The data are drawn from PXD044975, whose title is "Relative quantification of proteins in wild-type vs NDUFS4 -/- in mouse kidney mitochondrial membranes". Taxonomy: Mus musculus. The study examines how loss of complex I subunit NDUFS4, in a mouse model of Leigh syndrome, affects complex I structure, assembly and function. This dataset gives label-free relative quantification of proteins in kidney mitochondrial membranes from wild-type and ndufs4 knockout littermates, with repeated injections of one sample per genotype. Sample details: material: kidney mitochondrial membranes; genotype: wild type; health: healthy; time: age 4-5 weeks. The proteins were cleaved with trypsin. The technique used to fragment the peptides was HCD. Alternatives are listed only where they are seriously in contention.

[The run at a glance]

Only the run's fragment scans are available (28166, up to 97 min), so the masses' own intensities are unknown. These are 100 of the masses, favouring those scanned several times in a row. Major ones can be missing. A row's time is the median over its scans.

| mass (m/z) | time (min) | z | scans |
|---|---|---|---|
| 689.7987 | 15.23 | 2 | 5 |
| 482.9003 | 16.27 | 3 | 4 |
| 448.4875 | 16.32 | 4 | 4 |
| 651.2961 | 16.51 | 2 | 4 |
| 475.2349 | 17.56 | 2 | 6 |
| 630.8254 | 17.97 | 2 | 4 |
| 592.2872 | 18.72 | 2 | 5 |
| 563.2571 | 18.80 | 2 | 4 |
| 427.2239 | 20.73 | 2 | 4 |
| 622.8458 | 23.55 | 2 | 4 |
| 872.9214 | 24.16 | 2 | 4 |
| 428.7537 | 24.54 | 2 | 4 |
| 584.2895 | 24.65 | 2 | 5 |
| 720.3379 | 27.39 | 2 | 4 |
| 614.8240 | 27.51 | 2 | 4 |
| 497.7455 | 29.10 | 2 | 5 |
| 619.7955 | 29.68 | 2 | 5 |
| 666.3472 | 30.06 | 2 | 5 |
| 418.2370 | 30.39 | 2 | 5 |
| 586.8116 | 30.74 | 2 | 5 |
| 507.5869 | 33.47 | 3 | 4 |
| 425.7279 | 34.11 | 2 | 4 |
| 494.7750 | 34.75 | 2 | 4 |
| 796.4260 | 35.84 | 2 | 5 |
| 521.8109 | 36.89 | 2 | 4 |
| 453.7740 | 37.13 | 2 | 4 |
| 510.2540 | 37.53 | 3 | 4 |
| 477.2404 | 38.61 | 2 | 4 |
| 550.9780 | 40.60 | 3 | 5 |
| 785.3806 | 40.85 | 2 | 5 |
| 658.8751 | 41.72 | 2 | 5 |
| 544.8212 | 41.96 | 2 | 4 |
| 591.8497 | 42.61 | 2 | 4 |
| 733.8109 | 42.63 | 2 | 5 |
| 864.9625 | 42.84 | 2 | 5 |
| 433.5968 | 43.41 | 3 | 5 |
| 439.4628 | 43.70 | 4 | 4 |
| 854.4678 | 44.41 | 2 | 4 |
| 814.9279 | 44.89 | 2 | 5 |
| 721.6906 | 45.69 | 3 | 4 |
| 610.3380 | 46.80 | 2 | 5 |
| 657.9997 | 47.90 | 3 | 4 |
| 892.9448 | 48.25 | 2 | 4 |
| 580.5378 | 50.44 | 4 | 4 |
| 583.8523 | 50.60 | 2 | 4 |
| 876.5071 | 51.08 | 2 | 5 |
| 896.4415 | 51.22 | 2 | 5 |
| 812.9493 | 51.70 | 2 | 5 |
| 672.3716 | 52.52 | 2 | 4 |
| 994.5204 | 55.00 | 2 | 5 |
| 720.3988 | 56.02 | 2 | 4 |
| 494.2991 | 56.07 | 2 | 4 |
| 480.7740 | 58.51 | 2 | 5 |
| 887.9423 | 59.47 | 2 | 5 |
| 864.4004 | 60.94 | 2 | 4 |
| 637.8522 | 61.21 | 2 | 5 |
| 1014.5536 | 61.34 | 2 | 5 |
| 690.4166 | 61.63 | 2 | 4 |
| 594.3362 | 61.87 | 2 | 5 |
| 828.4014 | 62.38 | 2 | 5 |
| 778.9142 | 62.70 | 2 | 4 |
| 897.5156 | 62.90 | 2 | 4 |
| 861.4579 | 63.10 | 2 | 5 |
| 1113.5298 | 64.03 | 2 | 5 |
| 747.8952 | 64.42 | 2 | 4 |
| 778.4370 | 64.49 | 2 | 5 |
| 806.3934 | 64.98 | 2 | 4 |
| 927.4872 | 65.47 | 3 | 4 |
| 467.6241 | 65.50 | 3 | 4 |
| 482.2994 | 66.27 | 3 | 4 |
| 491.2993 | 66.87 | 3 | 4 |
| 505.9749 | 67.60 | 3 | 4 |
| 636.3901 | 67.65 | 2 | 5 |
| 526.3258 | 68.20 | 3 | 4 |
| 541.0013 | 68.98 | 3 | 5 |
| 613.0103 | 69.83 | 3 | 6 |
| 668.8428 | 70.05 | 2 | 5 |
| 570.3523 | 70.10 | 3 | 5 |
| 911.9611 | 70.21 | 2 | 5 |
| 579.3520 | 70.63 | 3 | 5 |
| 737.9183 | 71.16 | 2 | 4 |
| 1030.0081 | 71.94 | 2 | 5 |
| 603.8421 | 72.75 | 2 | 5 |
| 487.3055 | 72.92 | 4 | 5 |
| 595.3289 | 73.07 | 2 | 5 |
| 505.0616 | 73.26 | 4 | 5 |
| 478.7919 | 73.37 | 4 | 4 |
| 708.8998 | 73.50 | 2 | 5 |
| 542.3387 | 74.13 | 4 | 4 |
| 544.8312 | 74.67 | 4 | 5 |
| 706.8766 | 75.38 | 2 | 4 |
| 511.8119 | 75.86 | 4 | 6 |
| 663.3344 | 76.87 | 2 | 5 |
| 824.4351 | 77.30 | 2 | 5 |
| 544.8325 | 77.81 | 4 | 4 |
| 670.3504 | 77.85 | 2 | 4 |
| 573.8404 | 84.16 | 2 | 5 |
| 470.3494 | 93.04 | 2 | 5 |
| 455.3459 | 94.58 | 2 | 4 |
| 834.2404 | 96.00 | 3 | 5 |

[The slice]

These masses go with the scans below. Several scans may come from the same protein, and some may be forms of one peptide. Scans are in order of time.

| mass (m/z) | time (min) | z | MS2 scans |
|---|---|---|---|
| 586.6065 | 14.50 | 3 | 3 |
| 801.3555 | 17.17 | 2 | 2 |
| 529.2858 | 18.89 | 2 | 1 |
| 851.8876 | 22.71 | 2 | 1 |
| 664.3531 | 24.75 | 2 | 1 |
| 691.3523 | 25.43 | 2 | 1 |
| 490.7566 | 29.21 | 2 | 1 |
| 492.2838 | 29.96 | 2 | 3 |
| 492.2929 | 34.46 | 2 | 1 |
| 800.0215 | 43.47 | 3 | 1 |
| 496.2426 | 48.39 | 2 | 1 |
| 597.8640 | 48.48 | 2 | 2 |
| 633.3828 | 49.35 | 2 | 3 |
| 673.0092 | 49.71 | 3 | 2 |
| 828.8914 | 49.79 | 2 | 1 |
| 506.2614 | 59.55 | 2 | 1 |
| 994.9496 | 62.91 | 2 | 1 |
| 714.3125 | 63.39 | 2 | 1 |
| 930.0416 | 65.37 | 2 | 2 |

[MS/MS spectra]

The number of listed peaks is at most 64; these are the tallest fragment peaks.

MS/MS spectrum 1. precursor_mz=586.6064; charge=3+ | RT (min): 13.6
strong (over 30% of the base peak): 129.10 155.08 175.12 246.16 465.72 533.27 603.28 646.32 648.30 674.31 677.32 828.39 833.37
Peak labels: internal PG 155.08; y1 175.12; y10^2 465.72; y5 533.27; b5 603.28; a6 646.32; y6 648.30; b6 674.31; b8 828.39; y9 833.37
Proposed sequence: RTEESAPGPGGADAASER
Reliability: fairly high

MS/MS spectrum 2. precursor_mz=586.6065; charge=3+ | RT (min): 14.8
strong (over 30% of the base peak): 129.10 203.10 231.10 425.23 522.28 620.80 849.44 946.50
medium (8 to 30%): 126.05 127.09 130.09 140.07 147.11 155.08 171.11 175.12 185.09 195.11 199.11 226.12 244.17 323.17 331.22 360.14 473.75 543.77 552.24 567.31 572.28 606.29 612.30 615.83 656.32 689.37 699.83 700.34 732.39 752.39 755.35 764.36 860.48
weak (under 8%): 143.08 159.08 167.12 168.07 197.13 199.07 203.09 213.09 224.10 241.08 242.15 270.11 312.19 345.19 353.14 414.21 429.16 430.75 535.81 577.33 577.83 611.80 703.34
Peak labels: y1 175.12; a2 203.10; b2-H2O 213.09; internal APG 226.12; b2 231.10; internal APGP 323.17; y2 331.22; y6^2 345.19; b3 360.14; b4-H2O 429.16; y11^2 543.77; y12^2 572.28; y13-H2O^2 611.80; y13-NH3^2 612.30; y13^2 620.80; y14^2 656.32; y6 689.37; y15^2 699.83; y16-H2O^2 755.35; y16^2 764.36
Proposed sequence: TEESAPGPGGADAASERR
Reliability: high

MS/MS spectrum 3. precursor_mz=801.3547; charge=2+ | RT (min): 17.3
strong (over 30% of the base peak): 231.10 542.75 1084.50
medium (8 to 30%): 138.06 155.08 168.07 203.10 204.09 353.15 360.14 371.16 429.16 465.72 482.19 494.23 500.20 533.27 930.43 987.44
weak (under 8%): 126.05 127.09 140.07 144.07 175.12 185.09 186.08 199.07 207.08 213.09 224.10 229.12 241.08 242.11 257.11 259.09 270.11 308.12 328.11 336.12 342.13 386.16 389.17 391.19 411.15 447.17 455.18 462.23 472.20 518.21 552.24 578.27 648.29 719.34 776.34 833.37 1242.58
Compared with scan 1, the neutral mass is about 156.10 Da lighter. The peaks in common include that scan's y1, y5, y6, y9 and y10^2. Moved by the same mass: scan 1's b5 to 447.17 (b4 here), b6 to 518.21 (b5 here).
Peak labels: internal PG-CO 127.09; internal PG 155.08; y1 175.12; a2 203.10; b2-H2O 213.09; b2 231.10; internal EE-H2O 241.08; internal EE 259.09; b3-H2O 342.13; b3 360.14; y3 391.19; b4-H2O 429.16; b4 447.17; y4 462.23; y10^2 465.72; y11^2 494.23; b5-H2O 500.20; b5 518.21; y5 533.27; y12^2 542.75; y13^2 578.27; y6 648.29; y7 719.34; y9 833.37; y10 930.43; y11 987.44; y12 1084.50; y14 1242.58
Proposed sequence: TEESAPGPGGADAASER
Reliability: high

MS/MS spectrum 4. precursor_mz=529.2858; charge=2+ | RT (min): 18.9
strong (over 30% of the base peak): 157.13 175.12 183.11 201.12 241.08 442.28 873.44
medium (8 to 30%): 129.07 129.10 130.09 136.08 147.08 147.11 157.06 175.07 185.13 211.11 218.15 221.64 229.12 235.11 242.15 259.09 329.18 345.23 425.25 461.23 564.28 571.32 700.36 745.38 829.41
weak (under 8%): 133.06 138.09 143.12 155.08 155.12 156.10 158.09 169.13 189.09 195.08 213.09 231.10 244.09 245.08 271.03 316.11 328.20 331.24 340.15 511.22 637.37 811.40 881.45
Peak labels: y1-H2O 129.10; y1-NH3 130.09; y1 147.11; a2 157.13; b2 185.13; y2-NH3 201.12; y2 218.15; b3 242.15; y3-H2O 328.20; y3-NH3 329.18; y4 461.23; y7 745.38; y9 873.44
Proposed sequence: ALGAGNIDQAK
Reliability: high

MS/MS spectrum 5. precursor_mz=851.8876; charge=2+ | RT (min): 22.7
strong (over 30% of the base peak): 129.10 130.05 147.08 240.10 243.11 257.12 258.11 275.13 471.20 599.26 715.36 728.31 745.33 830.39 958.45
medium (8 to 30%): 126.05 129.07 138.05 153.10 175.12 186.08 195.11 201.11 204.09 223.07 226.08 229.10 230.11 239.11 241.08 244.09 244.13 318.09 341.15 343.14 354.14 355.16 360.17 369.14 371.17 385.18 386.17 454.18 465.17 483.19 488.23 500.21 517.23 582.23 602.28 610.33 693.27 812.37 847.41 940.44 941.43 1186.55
Peak labels: y1-H2O 129.07; y1-NH3 130.05; y1 147.08; internal PM-CO 201.11; internal PM 229.10; internal TQ 230.11; internal NQ 243.11; internal DQ 244.09; b2 244.13; y2-H2O 257.12; y2-NH3 258.11; y2 275.13; internal DQP 341.15; internal PMN 343.14; b3-H2O 355.16; internal NQQ 371.17; y3-H2O 385.18; y3-NH3 386.17; internal QPMN 471.20; y4-NH3 500.21; y4 517.23; b5 602.28; b6 715.36; y6-NH3 728.31; y6 745.33; b7-H2O 812.37; b7 830.39; b8-H2O 940.44; b8-NH3 941.43; b8 958.45; b10 1186.55
Proposed sequence: KDETQLDQPMNQQQ
Reliability: high

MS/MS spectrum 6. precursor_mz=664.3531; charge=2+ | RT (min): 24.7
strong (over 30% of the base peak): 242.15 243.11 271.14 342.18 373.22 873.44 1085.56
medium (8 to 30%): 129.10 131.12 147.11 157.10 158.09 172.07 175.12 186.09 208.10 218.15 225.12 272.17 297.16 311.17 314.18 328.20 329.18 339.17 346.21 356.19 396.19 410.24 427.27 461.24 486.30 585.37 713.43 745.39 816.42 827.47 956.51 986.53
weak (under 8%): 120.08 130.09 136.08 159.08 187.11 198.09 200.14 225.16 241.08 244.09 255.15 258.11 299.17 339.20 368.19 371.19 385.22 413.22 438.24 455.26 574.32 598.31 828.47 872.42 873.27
Relative to scan 4, this peptide measures about 270.13 Da heavier. Shared peaks include scan 4's y1, y2, y4, y7 and y9. Moved by the same mass: scan 4's b2 to 455.26 (b5 here).
Peak labels: a2 129.10; y1-NH3 130.09; y1 147.11; b2 157.10; internal GAG 186.09; y2-H2O 200.14; y2 218.15; internal GNA 243.11; b3 271.14; internal NAL 299.17; a4 314.18; y3-H2O 328.20; y3-NH3 329.18; b4 342.18; y3 346.21; internal GNAL 356.19; a5 427.27; b5-NH3 438.24; b5 455.26; y4 461.24; y5 574.32; y7 745.39; y8 816.42; y9 873.44; y10 986.53
Proposed sequence: VGNALGAGNIDQAK
Reliability: high
Apparently also in the isolation window: LQEENQVITPR, charge 2, m/z 663.85; its peaks: y1 175.12; b2 242.15; y2 272.17; b3 371.19; y3 373.22; y4 486.30; y5 585.37; y6 713.43; y7 827.47; y8 956.51; y9 1085.56

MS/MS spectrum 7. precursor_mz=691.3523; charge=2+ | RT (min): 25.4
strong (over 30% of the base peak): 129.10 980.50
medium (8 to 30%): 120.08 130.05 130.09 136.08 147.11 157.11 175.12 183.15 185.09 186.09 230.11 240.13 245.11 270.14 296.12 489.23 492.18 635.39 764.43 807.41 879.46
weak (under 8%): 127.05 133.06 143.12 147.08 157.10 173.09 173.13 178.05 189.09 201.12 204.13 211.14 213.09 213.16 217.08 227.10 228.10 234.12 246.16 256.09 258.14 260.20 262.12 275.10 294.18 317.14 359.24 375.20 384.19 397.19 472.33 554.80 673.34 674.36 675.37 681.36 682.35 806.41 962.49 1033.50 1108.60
Peak labels: b2-H2O 127.05; immonium Y 136.08; y1-H2O 157.11; y1 175.12; y2 246.16; b3-H2O 256.09; y3 359.24; b4-H2O 384.19; y4 472.33; y9^2 554.80; y5 635.39; precursor-H2O^2 682.35; y6 764.43; y7 879.46; y8-H2O 962.49; y8 980.50; y9 1108.60
Proposed sequence: GSEKTDEYLLAR
Reliability: high

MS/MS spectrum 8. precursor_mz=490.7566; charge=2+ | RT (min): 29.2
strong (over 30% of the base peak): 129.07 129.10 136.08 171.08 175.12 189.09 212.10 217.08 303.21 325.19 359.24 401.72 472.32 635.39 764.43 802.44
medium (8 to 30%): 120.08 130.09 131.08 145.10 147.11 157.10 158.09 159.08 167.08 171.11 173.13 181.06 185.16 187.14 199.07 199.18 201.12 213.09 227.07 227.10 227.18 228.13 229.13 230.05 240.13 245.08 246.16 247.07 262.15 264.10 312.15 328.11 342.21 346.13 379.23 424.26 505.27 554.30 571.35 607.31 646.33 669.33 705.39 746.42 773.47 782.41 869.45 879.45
Relative to scan 7, the neutral mass is about 401.19 Da lighter. The peaks in common include that scan's y1, y2, y3, y4, y5, y6 and y7.
Peak labels: immonium Y 136.08; y1-NH3 158.09; y1 175.12; a2 189.09; b2-H2O 199.07; internal LL-CO 199.18; b2 217.08; internal DE-H2O 227.07; internal LL 227.18; y2-NH3 229.13; internal DE 245.08; y2 246.16; b3-H2O 328.11; y3-NH3 342.21; b3 346.13; y3 359.24; y4 472.32; y5 635.39; y6-H2O 746.42; y6 764.43; y7 879.45
Proposed sequence: TDEYLLAR
Reliability: high

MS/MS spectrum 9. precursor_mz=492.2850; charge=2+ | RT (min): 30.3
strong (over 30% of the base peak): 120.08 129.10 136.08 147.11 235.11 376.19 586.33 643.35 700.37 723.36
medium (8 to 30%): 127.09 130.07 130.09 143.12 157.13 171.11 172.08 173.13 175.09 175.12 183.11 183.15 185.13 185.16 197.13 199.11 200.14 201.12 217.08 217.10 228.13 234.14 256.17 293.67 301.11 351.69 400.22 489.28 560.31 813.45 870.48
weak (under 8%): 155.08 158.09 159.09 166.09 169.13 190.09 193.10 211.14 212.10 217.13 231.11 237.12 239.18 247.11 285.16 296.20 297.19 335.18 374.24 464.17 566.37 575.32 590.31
Peak labels: a2 143.12; y1-NH3 158.09; b2 171.11; y1 175.12; internal GGP 212.10; internal GLG 228.13; y6-NH3^2 285.16; y6^2 293.67; y4 376.19; y5 489.28; y6 586.33; y7 643.35; y8 700.37; y9 813.45; y10 870.48
Proposed sequence: LGLGGPIGSGR
Reliability: high

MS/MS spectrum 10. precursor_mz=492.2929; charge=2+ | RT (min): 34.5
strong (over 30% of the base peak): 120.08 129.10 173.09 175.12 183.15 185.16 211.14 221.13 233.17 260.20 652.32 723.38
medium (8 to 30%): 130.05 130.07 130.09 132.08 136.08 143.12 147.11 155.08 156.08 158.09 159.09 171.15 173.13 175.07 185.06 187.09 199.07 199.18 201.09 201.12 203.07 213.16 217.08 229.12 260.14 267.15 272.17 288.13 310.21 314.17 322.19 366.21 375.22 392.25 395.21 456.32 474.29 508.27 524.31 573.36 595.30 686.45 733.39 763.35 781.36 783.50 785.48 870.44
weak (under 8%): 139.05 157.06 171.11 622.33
Peak labels: y1-H2O 129.10; y1-NH3 130.09; y1 147.11; a2 173.09; b2 201.09; y2 260.20; y3 375.22; y7^2 392.25; y4 474.29; y5 573.36; y6 686.45; y7 783.50
Proposed sequence: AEPLVVDLK
Reliability: high

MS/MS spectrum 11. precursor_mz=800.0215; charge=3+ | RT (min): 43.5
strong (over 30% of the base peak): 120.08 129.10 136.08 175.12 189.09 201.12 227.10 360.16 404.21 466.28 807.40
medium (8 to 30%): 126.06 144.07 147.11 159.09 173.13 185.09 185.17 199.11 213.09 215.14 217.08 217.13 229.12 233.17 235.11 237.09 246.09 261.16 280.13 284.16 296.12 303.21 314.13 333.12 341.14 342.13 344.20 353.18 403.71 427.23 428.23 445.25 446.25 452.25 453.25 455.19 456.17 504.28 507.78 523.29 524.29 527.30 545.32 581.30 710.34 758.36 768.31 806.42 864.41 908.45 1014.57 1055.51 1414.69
Peak labels: immonium F 120.08; immonium Y 136.08; y1 175.12; internal PD-CO 185.09; a2 189.09; internal TP 199.11; internal PD 213.09; b2 217.08; internal PE 227.10; b3-H2O 296.12; y2 303.21; b3 314.13; internal PEN 341.14; internal PEN[Deamidated] 342.13; internal PFD 360.16; y6^2 404.21; internal PENN 455.19; y3 466.28; y4 581.30; y5 710.34; y12^2 758.36; b7 768.31; y6 807.40; y14^2 864.41; y7 908.45; y8 1055.51
Proposed sequence: DTPENNPDTPFDFTPEN[Deamidated]YKR
Reliability: high

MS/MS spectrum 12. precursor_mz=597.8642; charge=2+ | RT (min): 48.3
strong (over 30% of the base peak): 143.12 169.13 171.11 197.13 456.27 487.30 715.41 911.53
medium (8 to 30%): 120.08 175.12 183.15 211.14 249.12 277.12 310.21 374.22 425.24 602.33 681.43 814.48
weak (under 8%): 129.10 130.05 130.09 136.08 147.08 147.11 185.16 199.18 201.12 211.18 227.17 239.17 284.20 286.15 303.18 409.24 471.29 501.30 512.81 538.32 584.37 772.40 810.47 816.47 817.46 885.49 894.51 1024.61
Peak labels: a2 143.12; internal PV-CO 169.13; b2 171.11; y1 175.12; internal LP-CO 183.15; internal PV 197.13; internal LP 211.14; b3 284.20; y2-NH3 286.15; y2 303.18; internal VLP 310.21; y3 374.22; internal PVLD 425.24; y8^2 456.27; y4 487.30; y9^2 512.81; internal PVLDL 538.32; y5 602.33; y6 715.41; y7 814.48; y8-NH3 894.51; y8 911.53; y9 1024.61
Proposed sequence: AVLPVLDLAQR
Reliability: high

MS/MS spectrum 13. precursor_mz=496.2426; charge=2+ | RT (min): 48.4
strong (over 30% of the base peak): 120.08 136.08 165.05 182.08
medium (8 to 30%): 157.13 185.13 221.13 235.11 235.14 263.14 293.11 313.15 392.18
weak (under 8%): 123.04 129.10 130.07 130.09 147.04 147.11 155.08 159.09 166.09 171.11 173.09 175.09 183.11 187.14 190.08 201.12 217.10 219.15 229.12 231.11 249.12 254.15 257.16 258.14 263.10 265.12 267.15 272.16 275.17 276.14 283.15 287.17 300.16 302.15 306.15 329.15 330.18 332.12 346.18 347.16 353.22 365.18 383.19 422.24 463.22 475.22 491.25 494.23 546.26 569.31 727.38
Peak labels: immonium F 120.08; immonium Y 136.08; internal AT-H2O 155.08; internal VA 171.11; internal AT 173.09; y1 182.08; internal EV-CO 201.12; internal TF-CO 221.13; internal EV 229.12; internal TF-H2O 231.11; a2 235.14; internal TF 249.12; internal VAT-H2O 254.15; b2 263.14; internal YE-CO 265.12; internal VAT 272.16; internal YE 293.11; internal EVA 300.16; y2 329.15; b3 392.18; internal YEVA 463.22; b4 491.25
Proposed sequence: VYEVATFY
Reliability: fairly high

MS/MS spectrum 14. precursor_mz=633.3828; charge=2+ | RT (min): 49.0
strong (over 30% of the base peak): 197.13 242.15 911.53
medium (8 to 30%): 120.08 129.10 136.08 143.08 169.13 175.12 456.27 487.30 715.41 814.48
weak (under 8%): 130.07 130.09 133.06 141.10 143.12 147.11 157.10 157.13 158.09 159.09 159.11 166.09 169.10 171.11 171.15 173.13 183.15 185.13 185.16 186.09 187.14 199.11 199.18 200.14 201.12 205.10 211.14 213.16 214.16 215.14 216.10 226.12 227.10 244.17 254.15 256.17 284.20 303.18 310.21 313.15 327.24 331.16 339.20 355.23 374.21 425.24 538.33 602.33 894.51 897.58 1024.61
Compared with scan 12, the neutral mass is about 71.04 Da heavier. Recurring here: scan 12's y3, y4, y5, y6, y7, y8, y8^2 and y9. Shifted by that mass: that scan's b2 to 242.15 (b3 here), b3 to 355.23 (b4 here).
Peak labels: b2 143.08; internal AV-CO 143.12; internal LA-CO 157.13; y1-NH3 158.09; internal PV-CO 169.13; internal AV 171.11; y1 175.12; internal LP-CO 183.15; internal LA 185.13; internal VL-CO 185.16; internal PV 197.13; internal LP 211.14; internal VL 213.16; a3 214.16; b3 242.15; internal AVL 284.20; y2 303.18; internal VLP 310.21; a4 327.24; b4 355.23; y3 374.21; internal PVLD 425.24; y8^2 456.27; y4 487.30; y5 602.33; y6 715.41; y7 814.48; y8-NH3 894.51; y8 911.53; y9 1024.61
Proposed sequence: AAVLPVLDLAQR
Reliability: high

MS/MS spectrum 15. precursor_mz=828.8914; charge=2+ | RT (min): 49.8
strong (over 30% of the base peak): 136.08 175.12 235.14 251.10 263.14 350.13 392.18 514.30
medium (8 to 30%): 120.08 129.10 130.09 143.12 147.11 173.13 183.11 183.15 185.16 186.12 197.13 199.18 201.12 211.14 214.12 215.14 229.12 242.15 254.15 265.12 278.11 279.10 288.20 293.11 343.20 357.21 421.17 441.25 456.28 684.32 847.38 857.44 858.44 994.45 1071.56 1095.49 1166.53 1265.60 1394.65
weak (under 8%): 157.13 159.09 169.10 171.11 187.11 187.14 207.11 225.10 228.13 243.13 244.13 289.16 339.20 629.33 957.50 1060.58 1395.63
Against scan 13, the neutral mass is about 665.30 Da heavier. The peaks in common include that scan's b2 and b3. Moved by the same mass: that scan's y1 to 847.38 (y6 here), y2 to 994.45 (y7 here).
Peak labels: immonium F 120.08; immonium Y 136.08; internal VA-CO 143.12; internal VA 171.11; y1 175.12; internal EV-CO 201.12; internal EV 229.12; a2 235.14; b2 263.14; internal YT 265.12; internal YN 278.11; y2 289.16; internal YE 293.11; b3 392.18; y5 684.32; y6 847.38; y7 994.45; y8 1095.49; y9 1166.53; y10 1265.60; y11 1394.65
Proposed sequence: VYEVATFYTMYNR
Reliability: high
Apparently also in the isolation window: DYAAYNVLDDPELR, charge 2, m/z 827.39; its peaks: b2 279.10; y2 288.20; b3 350.13; b4 421.17; y4 514.30; y5 629.33; y7 857.44

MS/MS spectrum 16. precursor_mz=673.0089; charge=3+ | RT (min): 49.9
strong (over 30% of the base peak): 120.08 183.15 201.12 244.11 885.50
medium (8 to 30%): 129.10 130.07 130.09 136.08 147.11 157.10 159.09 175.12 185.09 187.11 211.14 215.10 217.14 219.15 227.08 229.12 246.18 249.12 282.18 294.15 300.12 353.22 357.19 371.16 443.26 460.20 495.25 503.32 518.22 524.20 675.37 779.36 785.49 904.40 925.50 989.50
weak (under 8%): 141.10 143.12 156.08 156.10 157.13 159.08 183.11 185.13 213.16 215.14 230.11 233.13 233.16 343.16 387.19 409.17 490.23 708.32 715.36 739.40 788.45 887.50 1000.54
Peak labels: immonium F 120.08; y1-H2O 129.10; y1-NH3 130.09; y1 147.11; a2 201.12; b2 229.12; y2 246.18; internal PSD 300.12; internal PSDA 371.16; internal TGLD 387.19; y8^2 443.26; y4 503.32; internal PSDAF 518.22; y6 675.37; y7 788.45; y8 885.50; b9 904.40; y9 1000.54
Proposed sequence: DIPSDAFTGLDPLGDKEVK
Reliability: high

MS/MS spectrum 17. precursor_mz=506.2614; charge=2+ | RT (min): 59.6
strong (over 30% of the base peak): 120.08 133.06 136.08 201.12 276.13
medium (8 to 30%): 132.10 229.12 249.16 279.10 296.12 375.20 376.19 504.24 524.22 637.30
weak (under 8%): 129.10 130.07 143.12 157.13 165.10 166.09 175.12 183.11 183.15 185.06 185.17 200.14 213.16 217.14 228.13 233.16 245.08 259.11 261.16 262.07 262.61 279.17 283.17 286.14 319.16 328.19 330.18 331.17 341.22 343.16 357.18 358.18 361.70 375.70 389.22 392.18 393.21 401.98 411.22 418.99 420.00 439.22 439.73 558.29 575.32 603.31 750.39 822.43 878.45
Peak labels: immonium F 120.08; y1 133.06; immonium Y 136.08; internal VI-CO 185.17; internal QV-CO 200.14; a2 201.12; internal VI 213.16; internal QV 228.13; b2 229.12; internal LF-CO 233.16; internal LF 261.16; internal FQ 276.13; y2-NH3 279.10; y2 296.12; internal QVI 341.22; b3-H2O 358.18; internal FQV 375.20; b3 376.19; internal LFQ 389.22; y3-NH3 392.18; b4 504.24; a5 575.32; b5 603.31
Proposed sequence: DLFQVIYN
Reliability: high

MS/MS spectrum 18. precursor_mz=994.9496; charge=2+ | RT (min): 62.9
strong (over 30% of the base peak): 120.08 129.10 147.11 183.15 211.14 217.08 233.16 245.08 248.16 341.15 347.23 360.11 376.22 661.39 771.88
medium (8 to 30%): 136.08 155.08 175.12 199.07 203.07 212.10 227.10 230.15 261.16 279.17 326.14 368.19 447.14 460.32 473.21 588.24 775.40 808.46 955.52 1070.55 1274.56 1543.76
Peak labels: immonium F 120.08; y1-H2O 129.10; y1 147.11; internal PG 155.08; internal DS 203.07; internal PGG 212.10; a2 217.08; y2-H2O 230.15; b2 245.08; y2 248.16; internal PGGN 326.14; y3 347.23; b3 360.11; b4 447.14; y4 460.32; internal PGGNF 473.21; internal PGGNFD 588.24; y6 661.39; y14^2 771.88; y7 808.46; y8 955.52; y9 1070.55
Proposed sequence: DEDSPGGNFDFFSNLVTK
Reliability: high

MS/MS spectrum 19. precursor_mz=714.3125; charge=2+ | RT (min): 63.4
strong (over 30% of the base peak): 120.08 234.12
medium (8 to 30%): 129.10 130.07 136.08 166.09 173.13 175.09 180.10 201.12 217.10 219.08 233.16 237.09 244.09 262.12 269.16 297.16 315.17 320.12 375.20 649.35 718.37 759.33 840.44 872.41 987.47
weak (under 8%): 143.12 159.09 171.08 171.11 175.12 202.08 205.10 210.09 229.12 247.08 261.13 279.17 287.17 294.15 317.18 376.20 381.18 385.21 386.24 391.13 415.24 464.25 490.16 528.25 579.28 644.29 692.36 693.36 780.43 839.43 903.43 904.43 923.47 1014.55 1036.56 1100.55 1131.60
Peak labels: immonium F 120.08; a2 143.12; b2 171.11; y2-H2O 219.08; y2 237.09; internal FGD 320.12; b4 385.21; y4-H2O 391.13; internal DQMD 490.16; b7 759.33; b8 872.41
Proposed sequence: LGVDQMDLFGDMS
Reliability: fairly high

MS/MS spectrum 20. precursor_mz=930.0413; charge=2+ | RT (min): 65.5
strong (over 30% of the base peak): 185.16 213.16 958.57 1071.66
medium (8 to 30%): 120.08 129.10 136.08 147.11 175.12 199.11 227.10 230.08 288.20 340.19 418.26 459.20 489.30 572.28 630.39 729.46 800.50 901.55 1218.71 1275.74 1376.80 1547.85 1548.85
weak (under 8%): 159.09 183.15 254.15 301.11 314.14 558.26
Peak labels: immonium F 120.08; y1 175.12; a2 185.16; b2 213.16; y2 288.20; y5 630.39; y6 729.46; y7 800.50; y8 901.55; y9 958.57; y10 1071.66; y11 1218.71; y12 1275.74; y13 1376.80; y16 1547.85; y16 iso1 1548.85
Proposed sequence: VLVGGGTGFIGTAVTQLLR
Reliability: high

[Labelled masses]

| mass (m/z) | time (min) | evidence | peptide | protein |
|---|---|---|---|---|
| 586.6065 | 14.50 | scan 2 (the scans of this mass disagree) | TEESAPGPGGADAASERR | Slc47a1 |
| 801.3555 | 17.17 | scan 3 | TEESAPGPGGADAASER | Slc47a1 |
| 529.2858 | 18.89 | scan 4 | ALGAGNIDQAK | Slc47a1 |
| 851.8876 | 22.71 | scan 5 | KDETQLDQPMNQQQ | Slc47a1 |
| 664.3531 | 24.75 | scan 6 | VGNALGAGNIDQAK | Slc47a1 |
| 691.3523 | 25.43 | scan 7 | GSEKTDEYLLAR | Dab2 |
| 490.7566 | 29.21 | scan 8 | TDEYLLAR | Dab2 |
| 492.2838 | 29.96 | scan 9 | LGLGGPIGSGR | Sdr39u1 |
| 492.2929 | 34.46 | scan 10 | AEPLVVDLK | Dab2 |
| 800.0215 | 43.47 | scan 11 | DTPENNPDTPFDFTPEN[Deamidated]YKR | Ndufv2 |
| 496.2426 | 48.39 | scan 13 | VYEVATFY | Ndufv2 |
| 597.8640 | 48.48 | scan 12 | AVLPVLDLAQR | Ndufv2 |
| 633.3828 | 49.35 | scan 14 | AAVLPVLDLAQR | Ndufv2 |
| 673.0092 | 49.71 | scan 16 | DIPSDAFTGLDPLGDKEVK | Dab2 |
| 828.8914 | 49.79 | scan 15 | VYEVATFYTMYNR | Ndufv2 |
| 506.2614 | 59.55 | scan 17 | DLFQVIYN | Dab2 |
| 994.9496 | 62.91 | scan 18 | DEDSPGGNFDFFSNLVTK | Sdr39u1 |
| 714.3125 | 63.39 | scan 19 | LGVDQMDLFGDMS | Dab2 |
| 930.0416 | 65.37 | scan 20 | VLVGGGTGFIGTAVTQLLR | Sdr39u1 |

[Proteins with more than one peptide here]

- Scans 1, 2, 3, 4, 5 and 6: 6 peptides of Multidrug and toxin extrusion protein 1 (Slc47a1, Q8K0H1). These scans cover residues 3-21, 320-333 and 509-522 of its 567 residues.
- Scans 7, 8, 10, 16, 17 and 19: 6 peptides of Disabled homolog 2 (Dab2, P98078). These scans cover residues 31-42, 155-171, 208-220 and 629-647 of its 766 residues.
- Scans 9, 18 and 20: 3 peptides of Epimerase family protein SDR39U1 (Sdr39u1, Q5M8N4). These scans cover residues 3-21, 121-138 and 177-187 of its 293 residues.
- Scans 11, 12, 13, 14 and 15: 5 peptides of NADH dehydrogenase [ubiquinone] flavoprotein 2, mitochondrial (Ndufv2, Q9D6J6). These scans cover residues 42-61, 76-87 and 111-123 of its 248 residues.